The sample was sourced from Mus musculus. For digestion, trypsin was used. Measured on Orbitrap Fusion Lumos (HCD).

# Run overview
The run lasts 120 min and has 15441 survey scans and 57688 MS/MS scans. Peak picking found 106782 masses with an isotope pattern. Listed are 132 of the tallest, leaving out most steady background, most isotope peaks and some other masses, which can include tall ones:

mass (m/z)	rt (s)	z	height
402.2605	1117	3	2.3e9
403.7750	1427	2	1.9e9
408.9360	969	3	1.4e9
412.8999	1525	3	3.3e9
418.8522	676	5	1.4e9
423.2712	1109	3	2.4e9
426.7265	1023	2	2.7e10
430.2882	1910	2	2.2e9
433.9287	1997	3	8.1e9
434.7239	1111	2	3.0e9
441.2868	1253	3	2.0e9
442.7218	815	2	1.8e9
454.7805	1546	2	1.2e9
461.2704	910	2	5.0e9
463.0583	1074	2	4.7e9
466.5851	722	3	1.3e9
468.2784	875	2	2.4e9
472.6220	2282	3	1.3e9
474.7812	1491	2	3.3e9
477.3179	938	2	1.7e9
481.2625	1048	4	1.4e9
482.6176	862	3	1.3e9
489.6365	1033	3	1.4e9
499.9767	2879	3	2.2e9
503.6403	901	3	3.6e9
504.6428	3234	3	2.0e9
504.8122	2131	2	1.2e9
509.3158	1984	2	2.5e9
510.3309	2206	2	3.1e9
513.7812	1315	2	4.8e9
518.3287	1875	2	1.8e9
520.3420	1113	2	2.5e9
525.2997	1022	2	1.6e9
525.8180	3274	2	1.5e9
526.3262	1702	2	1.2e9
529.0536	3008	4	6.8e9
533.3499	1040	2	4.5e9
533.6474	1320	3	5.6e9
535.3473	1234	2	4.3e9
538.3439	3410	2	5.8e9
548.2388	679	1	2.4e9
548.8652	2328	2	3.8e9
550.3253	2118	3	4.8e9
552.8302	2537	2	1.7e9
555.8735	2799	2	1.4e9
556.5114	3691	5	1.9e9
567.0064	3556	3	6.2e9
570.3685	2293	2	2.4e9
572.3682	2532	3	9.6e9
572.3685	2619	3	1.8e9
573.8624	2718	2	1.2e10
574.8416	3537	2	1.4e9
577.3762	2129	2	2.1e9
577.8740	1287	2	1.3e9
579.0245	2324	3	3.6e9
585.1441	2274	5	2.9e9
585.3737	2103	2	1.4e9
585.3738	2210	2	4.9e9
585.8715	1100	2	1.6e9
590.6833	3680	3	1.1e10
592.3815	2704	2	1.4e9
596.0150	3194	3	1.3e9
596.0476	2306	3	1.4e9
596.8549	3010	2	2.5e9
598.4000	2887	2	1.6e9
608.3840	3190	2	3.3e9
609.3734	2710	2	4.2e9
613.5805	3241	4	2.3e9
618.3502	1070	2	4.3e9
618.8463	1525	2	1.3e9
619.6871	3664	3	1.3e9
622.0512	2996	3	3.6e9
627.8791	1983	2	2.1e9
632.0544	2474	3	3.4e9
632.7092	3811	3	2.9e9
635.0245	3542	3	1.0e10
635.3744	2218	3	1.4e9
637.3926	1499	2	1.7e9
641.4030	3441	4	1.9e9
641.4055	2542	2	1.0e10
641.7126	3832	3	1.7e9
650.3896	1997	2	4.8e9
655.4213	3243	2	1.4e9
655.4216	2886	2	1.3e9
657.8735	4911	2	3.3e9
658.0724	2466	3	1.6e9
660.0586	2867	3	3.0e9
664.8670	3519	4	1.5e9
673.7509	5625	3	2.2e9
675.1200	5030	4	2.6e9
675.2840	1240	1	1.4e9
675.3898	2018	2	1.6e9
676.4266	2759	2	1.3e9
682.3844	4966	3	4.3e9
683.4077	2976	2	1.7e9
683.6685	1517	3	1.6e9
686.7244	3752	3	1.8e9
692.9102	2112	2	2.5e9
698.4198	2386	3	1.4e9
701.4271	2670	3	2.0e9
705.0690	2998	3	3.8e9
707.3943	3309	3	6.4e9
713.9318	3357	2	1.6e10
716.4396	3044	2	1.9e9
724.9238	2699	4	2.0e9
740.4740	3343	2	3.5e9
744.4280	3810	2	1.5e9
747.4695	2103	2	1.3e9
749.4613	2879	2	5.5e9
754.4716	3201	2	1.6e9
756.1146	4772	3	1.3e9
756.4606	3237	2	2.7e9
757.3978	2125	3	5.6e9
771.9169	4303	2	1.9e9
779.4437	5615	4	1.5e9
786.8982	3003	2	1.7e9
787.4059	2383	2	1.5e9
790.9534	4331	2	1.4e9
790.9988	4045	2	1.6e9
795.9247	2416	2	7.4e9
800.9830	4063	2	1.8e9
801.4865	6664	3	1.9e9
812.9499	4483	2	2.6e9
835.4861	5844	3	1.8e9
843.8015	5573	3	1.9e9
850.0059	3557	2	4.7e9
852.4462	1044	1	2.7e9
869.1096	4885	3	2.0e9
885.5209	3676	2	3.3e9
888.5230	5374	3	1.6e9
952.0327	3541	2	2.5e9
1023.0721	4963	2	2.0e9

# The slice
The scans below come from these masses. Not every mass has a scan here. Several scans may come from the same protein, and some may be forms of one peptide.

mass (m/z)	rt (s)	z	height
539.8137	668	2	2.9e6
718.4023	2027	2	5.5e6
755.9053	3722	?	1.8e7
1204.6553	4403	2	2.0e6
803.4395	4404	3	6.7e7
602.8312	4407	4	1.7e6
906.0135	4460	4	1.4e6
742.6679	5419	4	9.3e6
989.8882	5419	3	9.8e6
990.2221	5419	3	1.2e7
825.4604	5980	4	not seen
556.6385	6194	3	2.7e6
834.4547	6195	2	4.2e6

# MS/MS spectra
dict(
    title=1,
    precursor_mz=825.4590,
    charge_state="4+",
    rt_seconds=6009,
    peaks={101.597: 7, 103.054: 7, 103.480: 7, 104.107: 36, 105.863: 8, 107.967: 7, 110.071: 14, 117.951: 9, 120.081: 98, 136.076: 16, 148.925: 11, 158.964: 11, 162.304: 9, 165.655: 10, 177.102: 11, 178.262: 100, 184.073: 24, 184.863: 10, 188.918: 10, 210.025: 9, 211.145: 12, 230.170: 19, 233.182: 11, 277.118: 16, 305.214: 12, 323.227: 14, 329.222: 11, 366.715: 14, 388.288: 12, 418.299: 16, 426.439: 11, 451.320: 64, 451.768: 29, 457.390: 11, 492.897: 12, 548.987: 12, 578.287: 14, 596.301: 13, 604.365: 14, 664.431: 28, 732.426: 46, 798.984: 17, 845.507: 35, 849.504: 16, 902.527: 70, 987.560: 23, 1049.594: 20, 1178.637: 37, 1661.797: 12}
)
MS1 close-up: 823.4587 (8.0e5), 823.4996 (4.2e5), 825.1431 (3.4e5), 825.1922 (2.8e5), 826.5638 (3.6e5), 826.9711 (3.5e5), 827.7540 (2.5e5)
Sequences that fit:
- [TMTpro]-LGEQLGFEFFETSAK[TMTpro]DNINVK[TMTpro]	confident
From: Ras-related protein Rab-3C (Rab3c, P62823)
Peak assignments:
  120.081 F immonium
  277.118 internal FE
  305.214 whole tag
  418.299 b1
  451.320 y1
  604.365 b3
  664.431 y3
  732.426 b4
  798.984 y9 2+
  845.507 b5
  849.504 y10 2+
  902.527 b6
  987.560 y12 2+
  1049.594 b7
  1178.637 b8

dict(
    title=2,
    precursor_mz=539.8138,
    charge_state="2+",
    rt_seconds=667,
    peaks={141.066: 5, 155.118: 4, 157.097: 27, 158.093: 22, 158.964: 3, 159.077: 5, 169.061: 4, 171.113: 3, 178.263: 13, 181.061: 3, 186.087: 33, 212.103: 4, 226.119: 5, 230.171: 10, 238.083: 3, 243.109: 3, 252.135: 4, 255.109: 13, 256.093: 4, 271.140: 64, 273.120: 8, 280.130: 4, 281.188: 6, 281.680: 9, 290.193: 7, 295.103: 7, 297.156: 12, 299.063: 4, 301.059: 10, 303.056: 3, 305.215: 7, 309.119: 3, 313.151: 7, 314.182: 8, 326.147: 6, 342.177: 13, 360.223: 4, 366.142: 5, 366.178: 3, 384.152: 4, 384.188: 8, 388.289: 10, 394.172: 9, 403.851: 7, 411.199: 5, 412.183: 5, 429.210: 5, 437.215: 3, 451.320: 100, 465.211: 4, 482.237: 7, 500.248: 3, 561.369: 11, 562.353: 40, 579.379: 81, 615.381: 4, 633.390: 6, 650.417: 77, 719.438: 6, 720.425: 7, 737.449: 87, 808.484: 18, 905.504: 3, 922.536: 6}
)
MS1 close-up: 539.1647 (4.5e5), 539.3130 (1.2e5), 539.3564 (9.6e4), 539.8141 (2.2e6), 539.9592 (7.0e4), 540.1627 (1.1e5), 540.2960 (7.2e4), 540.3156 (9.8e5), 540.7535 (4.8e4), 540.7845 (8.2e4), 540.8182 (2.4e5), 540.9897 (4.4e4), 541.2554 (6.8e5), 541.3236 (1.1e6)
Sequences that fit:
- GVNASAQK[TMTpro]	confident
From: Spectrin beta chain, non-erythrocytic 1 (Sptbn1, Q62261)
Peak assignments:
  141.066 internal AS-H2O
  157.097 b2
  158.093 internal NA-CO
  159.077 internal AS
  186.087 internal NA
  255.109 internal NAS-H2O
  271.140 b3
  273.120 internal NAS
  305.215 whole tag
  314.182 a4
  342.177 b4
  360.223 y4-H2O 2+
  411.199 b5-H2O
  412.183 b5-NH3
  429.210 b5
  451.320 y1
  482.237 b6-H2O
  500.248 b6
  561.369 y2-H2O
  562.353 y2-NH3
  579.379 y2
  633.390 y3-NH3
  650.417 y3
  719.438 y4-H2O
  720.425 y4-NH3
  737.449 y4
  808.484 y5
  905.504 y6-NH3
  922.536 y6

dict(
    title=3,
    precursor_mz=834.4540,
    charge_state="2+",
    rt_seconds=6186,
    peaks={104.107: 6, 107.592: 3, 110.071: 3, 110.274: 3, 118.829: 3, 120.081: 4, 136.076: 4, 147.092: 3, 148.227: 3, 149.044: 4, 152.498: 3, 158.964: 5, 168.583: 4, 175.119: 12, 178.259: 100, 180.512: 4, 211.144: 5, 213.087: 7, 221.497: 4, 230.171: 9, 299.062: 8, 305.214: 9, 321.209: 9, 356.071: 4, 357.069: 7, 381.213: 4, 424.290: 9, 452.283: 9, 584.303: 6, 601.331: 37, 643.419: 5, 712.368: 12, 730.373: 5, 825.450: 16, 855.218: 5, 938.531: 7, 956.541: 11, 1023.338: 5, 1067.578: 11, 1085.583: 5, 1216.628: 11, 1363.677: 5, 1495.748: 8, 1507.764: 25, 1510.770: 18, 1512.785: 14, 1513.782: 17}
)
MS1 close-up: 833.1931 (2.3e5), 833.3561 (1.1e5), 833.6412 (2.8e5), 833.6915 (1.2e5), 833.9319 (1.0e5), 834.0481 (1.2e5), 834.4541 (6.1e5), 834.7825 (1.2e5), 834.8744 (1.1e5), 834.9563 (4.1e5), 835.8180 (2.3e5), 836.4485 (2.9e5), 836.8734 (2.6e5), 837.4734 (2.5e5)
Sequences that fit:
- [TMTpro]-FMELLEPLSER	confident
From: Spectrin beta chain, non-erythrocytic 1 (Sptbn1, Q62261)
Peak assignments:
  120.081 F immonium
  175.119 y1
  305.214 whole tag
  424.290 a1
  452.283 b1
  584.303 y5-NH3
  601.331 y5
  712.368 b3
  730.373 y6
  825.450 b4
  938.531 b5
  956.541 y8
  1067.578 b6
  1085.583 y9
  1216.628 y10

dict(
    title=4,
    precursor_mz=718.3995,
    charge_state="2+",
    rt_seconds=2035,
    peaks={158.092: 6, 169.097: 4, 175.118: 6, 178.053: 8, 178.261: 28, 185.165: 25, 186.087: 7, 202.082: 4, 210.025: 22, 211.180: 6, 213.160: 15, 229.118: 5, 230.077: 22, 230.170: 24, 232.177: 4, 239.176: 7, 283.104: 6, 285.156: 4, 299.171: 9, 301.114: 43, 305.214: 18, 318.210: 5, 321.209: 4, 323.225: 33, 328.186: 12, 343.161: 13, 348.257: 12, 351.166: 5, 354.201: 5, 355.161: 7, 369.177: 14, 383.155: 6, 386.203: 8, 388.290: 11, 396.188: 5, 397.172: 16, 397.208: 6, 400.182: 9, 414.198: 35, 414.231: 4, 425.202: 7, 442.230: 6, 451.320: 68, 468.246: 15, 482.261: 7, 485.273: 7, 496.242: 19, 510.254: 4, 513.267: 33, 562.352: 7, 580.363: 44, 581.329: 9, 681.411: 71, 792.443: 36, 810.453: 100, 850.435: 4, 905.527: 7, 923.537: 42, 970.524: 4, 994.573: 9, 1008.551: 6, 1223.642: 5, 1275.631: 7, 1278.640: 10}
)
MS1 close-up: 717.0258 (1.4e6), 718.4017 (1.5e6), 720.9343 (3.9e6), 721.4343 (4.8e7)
Sequences that fit:
- VLDNAIETEK[TMTpro]	confident
From: Spectrin beta chain, non-erythrocytic 1 (Sptbn1, Q62261)
Peak assignments:
  158.092 internal NA-CO
  185.165 a2
  186.087 internal NA
  202.082 internal DN-CO
  213.160 b2
  229.118 internal LD
  230.077 internal DN
  299.171 internal NAI
  301.114 internal DNA
  305.214 whole tag
  328.186 b3
  343.161 internal LDN
  414.198 internal LDNA
  425.202 b4-NH3
  442.230 b4
  451.320 y1
  485.273 a5
  496.242 b5-NH3
  513.267 b5
  562.352 y2-H2O
  580.363 y2
  681.411 y3
  792.443 y4-H2O
  810.453 y4
  905.527 y5-H2O
  923.537 y5
  994.573 y6
  1223.642 y8

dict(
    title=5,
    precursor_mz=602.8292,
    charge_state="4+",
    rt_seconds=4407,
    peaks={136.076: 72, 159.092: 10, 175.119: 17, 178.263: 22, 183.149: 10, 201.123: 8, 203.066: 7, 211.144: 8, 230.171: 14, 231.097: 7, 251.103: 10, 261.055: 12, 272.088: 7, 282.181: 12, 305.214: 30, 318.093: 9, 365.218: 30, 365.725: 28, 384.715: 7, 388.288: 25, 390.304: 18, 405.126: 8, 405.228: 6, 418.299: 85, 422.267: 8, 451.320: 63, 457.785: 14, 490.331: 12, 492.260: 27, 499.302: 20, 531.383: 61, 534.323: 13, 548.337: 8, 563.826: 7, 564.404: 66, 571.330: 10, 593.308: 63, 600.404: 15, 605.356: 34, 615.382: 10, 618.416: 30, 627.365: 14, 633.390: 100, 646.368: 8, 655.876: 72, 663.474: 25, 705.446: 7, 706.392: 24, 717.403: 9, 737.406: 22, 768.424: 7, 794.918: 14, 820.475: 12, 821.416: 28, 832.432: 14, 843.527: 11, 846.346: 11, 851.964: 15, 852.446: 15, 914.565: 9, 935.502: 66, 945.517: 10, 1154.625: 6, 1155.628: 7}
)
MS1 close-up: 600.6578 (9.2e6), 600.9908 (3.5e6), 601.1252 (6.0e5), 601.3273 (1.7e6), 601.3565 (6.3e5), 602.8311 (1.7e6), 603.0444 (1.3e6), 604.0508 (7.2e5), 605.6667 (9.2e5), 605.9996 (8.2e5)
Sequences that fit:
- [TMTpro]-ILSSDDYGK[TMTpro]DLTSVMR	confident
From: Spectrin beta chain, non-erythrocytic 1 (Sptbn1, Q62261)
Peak assignments:
  136.076 Y immonium
  175.119 y1
  201.123 internal LS
  203.066 internal SD
  305.214 whole tag
  318.093 internal SDD
  390.304 a1
  405.126 internal SSDD
  405.228 y3
  418.299 b1
  490.331 internal GK[TMTpro]
  492.260 y4
  531.383 b2
  548.337 internal K[TMTpro]D
  593.308 y5
  600.404 b3-H2O
  605.356 internal GK[TMTpro]D
  618.416 b3
  627.365 y8 2+
  655.876 y9 2+
  705.446 b4
  706.392 y6
  737.406 y10 2+
  768.424 internal DYGK[TMTpro]
  794.918 y11 2+
  820.475 b5
  821.416 y7
  851.964 b10 2+
  935.502 b6

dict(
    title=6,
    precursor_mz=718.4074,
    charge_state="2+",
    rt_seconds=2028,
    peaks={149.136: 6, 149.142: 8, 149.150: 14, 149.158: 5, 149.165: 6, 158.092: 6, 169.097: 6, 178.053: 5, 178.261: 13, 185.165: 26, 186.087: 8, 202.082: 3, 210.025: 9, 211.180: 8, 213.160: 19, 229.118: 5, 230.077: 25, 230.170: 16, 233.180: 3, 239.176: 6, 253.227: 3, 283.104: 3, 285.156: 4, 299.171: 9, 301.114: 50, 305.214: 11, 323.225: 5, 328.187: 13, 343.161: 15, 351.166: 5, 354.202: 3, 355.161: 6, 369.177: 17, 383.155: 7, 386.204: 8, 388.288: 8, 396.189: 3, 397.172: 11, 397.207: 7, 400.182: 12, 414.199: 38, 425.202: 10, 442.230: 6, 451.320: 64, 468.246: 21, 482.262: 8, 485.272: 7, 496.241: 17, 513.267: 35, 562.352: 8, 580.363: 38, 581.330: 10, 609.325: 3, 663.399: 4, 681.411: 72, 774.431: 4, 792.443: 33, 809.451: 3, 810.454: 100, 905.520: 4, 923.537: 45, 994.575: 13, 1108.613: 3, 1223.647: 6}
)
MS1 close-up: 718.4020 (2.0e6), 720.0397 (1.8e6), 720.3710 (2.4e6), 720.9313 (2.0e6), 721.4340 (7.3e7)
Same precursor as scan 4 and at about the same time. The peaks in common include that scan's b5, y1, y2, y3, y4, y5, y6 and y8.
Sequences that fit:
- VLDNAIETEK[TMTpro]	probable
From: Spectrin beta chain, non-erythrocytic 1 (Sptbn1, Q62261)
Peak assignments:
  158.092 internal NA-CO
  185.165 a2
  186.087 internal NA
  202.082 internal DN-CO
  213.160 b2
  229.118 internal LD
  230.077 internal DN
  299.171 internal NAI
  301.114 internal DNA
  305.214 whole tag
  328.187 b3
  343.161 internal LDN
  414.199 internal LDNA
  425.202 b4-NH3
  442.230 b4
  451.320 y1
  485.272 a5
  496.241 b5-NH3
  513.267 b5
  562.352 y2-H2O
  580.363 y2
  609.325 b6-NH3
  663.399 y3-H2O
  681.411 y3
  792.443 y4-H2O
  810.454 y4
  905.520 y5-H2O
  923.537 y5
  994.575 y6
  1108.613 y7
  1223.647 y8

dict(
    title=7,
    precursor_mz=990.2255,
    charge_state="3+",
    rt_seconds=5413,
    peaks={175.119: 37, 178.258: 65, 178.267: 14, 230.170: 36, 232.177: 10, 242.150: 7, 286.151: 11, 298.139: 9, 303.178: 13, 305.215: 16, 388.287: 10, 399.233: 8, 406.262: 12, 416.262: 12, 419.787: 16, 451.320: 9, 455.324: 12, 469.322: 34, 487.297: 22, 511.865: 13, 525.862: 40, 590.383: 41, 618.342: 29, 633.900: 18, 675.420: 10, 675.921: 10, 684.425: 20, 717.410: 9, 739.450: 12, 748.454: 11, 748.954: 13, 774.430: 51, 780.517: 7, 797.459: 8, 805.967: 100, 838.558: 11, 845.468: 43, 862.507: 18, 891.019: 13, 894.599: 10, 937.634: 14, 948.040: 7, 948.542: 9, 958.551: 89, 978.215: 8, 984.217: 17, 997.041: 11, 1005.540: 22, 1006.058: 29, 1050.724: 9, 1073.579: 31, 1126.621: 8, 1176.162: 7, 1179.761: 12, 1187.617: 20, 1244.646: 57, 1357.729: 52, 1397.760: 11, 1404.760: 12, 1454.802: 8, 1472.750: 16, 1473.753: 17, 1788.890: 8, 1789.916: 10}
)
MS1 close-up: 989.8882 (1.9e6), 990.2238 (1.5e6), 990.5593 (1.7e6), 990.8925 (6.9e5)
Sequences that fit:
- [TMTpro]-TK[TMTpro]VIESTQDLGNDLAGVMALQR picked at isotope +1	confident
From: Spectrin beta chain, non-erythrocytic 1 (Sptbn1, Q62261)
Peak assignments:
  175.119 y1
  242.150 internal LQ
  286.151 y2-NH3
  303.178 y2
  305.215 whole tag
  399.233 y3-NH3
  406.262 b1
  416.262 y3
  419.787 b2 2+
  469.322 b3 2+
  487.297 y4
  525.862 b4 2+
  590.383 b5 2+
  618.342 y5
  633.900 b6 2+
  675.420 b7-H2O 2+
  675.921 b7-H2O 2+ iso1
  684.425 b7 2+
  717.410 y6
  739.450 b8-H2O 2+
  748.454 b8 2+
  748.954 b8 2+ iso1
  774.430 y7
  797.459 b9-NH3 2+
  805.967 b9 2+
  838.558 b2
  845.468 y8
  862.507 b10 2+
  891.019 b11 2+
  937.634 b3
  948.040 b12 2+
  948.542 b12 2+ iso1
  958.551 y9
  984.217 precursor-NH3 3+
  997.041 b13-NH3 2+
  1050.724 b4
  1073.579 y10
  1179.761 b5
  1187.617 y11
  1244.646 y12
  1357.729 y13
  1472.750 y14
  1473.753 y14 iso1
  1788.890 y17

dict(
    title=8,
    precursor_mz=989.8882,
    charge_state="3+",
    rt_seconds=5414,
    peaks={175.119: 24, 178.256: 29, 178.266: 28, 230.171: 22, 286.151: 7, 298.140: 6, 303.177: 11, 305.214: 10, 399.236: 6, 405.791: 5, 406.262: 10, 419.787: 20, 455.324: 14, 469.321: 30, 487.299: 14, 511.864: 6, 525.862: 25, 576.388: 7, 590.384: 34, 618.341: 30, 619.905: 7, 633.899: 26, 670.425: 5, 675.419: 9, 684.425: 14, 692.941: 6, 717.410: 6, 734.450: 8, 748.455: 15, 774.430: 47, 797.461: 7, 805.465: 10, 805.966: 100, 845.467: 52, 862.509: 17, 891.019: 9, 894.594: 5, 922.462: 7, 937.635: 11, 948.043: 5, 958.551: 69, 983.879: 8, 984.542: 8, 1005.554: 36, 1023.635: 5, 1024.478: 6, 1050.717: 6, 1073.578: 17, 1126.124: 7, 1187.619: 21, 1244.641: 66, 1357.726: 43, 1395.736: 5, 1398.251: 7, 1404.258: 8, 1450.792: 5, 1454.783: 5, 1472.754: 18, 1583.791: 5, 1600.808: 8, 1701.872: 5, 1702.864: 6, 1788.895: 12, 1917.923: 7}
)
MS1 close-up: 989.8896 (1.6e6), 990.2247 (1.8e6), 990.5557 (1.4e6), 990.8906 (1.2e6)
Sequences that fit:
- [TMTpro]-TK[TMTpro]VIESTQDLGNDLAGVMALQR	confident
From: Spectrin beta chain, non-erythrocytic 1 (Sptbn1, Q62261)
Peak assignments:
  175.119 y1
  286.151 y2-NH3
  303.177 y2
  305.214 whole tag
  399.236 y3-NH3
  406.262 b1
  419.787 b2 2+
  469.321 b3 2+
  487.299 y4
  525.862 b4 2+
  590.384 b5 2+
  618.341 y5
  633.899 b6 2+
  675.419 b7-H2O 2+
  684.425 b7 2+
  717.410 y6
  748.455 b8 2+
  774.430 y7
  805.966 b9 2+
  845.467 y8
  862.509 b10 2+
  891.019 b11 2+
  937.635 b3
  948.043 b12 2+
  958.551 y9
  983.879 precursor-H2O 3+
  1005.554 b13 2+
  1050.717 b4
  1073.578 y10
  1126.124 b16 2+
  1187.619 y11
  1244.641 y12
  1357.726 y13
  1472.754 y14
  1583.791 y15-NH3
  1600.808 y15
  1701.872 y16
  1702.864 y16 iso1
  1788.895 y17
  1917.923 y18

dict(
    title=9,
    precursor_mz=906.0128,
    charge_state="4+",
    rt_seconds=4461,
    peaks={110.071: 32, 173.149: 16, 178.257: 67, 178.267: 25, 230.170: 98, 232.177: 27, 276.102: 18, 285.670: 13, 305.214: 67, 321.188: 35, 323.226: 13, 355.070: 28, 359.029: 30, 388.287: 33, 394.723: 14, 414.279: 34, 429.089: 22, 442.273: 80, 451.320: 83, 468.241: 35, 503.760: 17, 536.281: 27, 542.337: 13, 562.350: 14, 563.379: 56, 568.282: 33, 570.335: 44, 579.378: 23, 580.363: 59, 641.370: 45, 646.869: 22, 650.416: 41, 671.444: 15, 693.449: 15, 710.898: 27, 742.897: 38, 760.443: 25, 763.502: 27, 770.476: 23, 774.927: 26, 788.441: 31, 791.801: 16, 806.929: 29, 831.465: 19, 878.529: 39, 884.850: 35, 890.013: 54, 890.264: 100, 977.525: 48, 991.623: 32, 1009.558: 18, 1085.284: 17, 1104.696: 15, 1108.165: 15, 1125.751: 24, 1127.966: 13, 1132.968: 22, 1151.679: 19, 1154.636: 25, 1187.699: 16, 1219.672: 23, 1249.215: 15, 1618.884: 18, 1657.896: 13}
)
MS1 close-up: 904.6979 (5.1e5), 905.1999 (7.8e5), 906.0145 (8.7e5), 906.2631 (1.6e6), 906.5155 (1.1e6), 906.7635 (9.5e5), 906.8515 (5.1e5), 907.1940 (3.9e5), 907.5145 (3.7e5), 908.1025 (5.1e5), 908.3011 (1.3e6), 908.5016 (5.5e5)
Sequences that fit:
- [TMTpro]-HQAFM[Oxidation]AELASNK[TMTpro]EWLDK[TMTpro]IEK[TMTpro]	confident
From: Spectrin beta chain, non-erythrocytic 1 (Sptbn1, Q62261)
Peak assignments:
  110.071 H immonium
  285.670 b2 2+
  305.214 whole tag
  321.188 b3 2+
  394.723 b4 2+
  414.279 a1
  442.273 b1
  451.320 y1
  468.241 b5 2+
  503.760 b6 2+
  542.337 a2
  562.350 y2-H2O
  563.379 y4 2+
  568.282 b7 2+
  570.335 b2
  580.363 y2
  641.370 b3
  693.449 y3
  760.443 a4
  770.476 y7 2+
  788.441 b4
  791.801 y12 3+
  890.013 precursor-CH4SO 4+
  890.264 precursor-CH4SO 4+ iso1
  1108.165 y10 2+
  1125.751 y4
  1151.679 y11 2+
Likely interfering peptide: [TMTpro]-M[Oxidation]VLAAAGGVEHQQLLDLAQK[TMTpro] (3+), giving y2 579.378, y3 650.416, y4 763.502, y5 878.529, y7 1104.696, b10 1219.672

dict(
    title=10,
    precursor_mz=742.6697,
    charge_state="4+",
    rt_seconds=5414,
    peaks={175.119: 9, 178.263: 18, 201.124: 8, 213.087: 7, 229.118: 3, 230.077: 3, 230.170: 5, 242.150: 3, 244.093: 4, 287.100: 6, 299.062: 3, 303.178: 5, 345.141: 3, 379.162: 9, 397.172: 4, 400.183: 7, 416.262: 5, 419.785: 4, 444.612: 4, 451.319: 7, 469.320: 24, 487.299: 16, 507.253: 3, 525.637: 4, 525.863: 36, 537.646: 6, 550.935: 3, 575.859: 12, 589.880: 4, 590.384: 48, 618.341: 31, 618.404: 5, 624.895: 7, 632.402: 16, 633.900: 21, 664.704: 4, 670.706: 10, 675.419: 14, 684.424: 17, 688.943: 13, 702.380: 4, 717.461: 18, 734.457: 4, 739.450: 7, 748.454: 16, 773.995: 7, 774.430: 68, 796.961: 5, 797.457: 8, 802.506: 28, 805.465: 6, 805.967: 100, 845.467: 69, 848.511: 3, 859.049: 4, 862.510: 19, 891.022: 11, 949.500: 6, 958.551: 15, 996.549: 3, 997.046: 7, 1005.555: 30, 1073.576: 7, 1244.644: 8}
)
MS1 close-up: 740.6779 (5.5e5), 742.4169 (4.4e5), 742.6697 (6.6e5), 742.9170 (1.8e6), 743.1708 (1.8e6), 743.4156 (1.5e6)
The same neutral mass as scan 8, at another charge and at about the same time. Recurring here: that scan's y2, y4, y5, y7, y8, y9, y10 and y12.
Sequences that fit:
- [TMTpro]-TK[TMTpro]VIESTQDLGNDLAGVMALQR	confident
From: Spectrin beta chain, non-erythrocytic 1 (Sptbn1, Q62261)
Peak assignments:
  175.119 y1
  201.124 internal DL-CO
  229.118 internal DL
  230.077 internal ND
  242.150 internal LQ
  244.093 internal QD
  287.100 internal GND
  303.178 y2
  345.141 internal TQD
  400.183 internal DLGN
  416.262 y3
  419.785 b2 2+
  469.320 b3 2+
  487.299 y4
  525.863 b4 2+
  590.384 b5 2+
  618.341 y5
  624.895 b6-H2O 2+
  633.900 b6 2+
  675.419 b7-H2O 2+
  684.424 b7 2+
  739.450 b8-H2O 2+
  748.454 b8 2+
  774.430 y7
  796.961 b9-H2O 2+
  797.457 b9-NH3 2+
  805.967 b9 2+
  845.467 y8
  862.510 b10 2+
  891.022 b11 2+
  958.551 y9
  996.549 b13-H2O 2+
  997.046 b13-NH3 2+
  1005.555 b13 2+
  1073.576 y10
  1244.644 y12

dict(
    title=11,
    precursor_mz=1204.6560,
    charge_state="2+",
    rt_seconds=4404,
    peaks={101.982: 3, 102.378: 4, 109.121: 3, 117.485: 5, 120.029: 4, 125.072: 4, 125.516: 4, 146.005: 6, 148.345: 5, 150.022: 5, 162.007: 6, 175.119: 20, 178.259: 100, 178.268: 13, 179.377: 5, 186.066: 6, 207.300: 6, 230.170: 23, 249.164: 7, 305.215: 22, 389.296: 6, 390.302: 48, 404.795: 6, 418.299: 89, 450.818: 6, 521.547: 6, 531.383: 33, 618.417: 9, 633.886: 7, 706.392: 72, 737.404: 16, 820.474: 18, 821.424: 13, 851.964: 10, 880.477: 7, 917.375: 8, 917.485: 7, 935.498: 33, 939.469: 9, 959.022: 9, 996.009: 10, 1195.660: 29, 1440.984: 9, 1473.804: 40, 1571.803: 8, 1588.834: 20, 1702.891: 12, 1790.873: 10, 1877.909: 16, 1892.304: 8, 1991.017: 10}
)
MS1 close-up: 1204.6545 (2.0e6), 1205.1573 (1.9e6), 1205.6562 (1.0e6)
Same neutral mass as scan 5, in a different charge state and at about the same time. Shared peaks include scan 5's b3, b5, b6, b10 2+, y1, y6, y7 and y10 2+.
Sequences that fit:
- [TMTpro]-ILSSDDYGK[TMTpro]DLTSVMR	confident
From: Spectrin beta chain, non-erythrocytic 1 (Sptbn1, Q62261)
Peak assignments:
  175.119 y1
  305.215 whole tag
  390.302 a1
  418.299 b1
  531.383 b2
  618.417 b3
  706.392 y6
  737.404 y10 2+
  820.474 b5
  821.424 y7
  851.964 b10 2+
  917.485 b6-H2O
  935.498 b6
  939.469 y14 2+
  959.022 b12 2+
  996.009 y15 2+
  1195.660 precursor-H2O 2+
  1473.804 y10
  1571.803 y11-NH3
  1588.834 y11
  1702.891 b10
  1790.873 y13
  1877.909 y14
  1991.017 y15

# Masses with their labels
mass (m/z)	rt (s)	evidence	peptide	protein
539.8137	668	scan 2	GVNASAQK[TMTpro]	Sptbn1
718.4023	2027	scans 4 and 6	VLDNAIETEK[TMTpro]	Sptbn1
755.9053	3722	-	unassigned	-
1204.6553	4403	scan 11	[TMTpro]-ILSSDDYGK[TMTpro]DLTSVMR	Sptbn1
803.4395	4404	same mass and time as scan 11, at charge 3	[TMTpro]-ILSSDDYGK[TMTpro]DLTSVMR	Sptbn1
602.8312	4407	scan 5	[TMTpro]-ILSSDDYGK[TMTpro]DLTSVMR	Sptbn1
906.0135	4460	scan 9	[TMTpro]-HQAFM[Oxidation]AELASNK[TMTpro]EWLDK[TMTpro]IEK[TMTpro]	Sptbn1
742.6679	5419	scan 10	[TMTpro]-TK[TMTpro]VIESTQDLGNDLAGVMALQR	Sptbn1
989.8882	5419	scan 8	[TMTpro]-TK[TMTpro]VIESTQDLGNDLAGVMALQR	Sptbn1
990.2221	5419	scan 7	[TMTpro]-TK[TMTpro]VIESTQDLGNDLAGVMALQR picked at isotope +1	Sptbn1
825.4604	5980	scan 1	[TMTpro]-LGEQLGFEFFETSAK[TMTpro]DNINVK[TMTpro]	Rab3c
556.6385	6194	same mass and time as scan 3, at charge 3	[TMTpro]-FMELLEPLSER	Sptbn1
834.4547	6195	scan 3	[TMTpro]-FMELLEPLSER	Sptbn1

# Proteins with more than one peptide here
- Scans 2, 3, 4, 5, 6, 7, 8, 9, 10 and 11: 6 peptides of Spectrin beta chain, non-erythrocytic 1 (Sptbn1, Q62261). These scans cover residues 293-302, 586-593, 660-675, 975-996, 1316-1335 and 1467-1477 of its 2363 residues.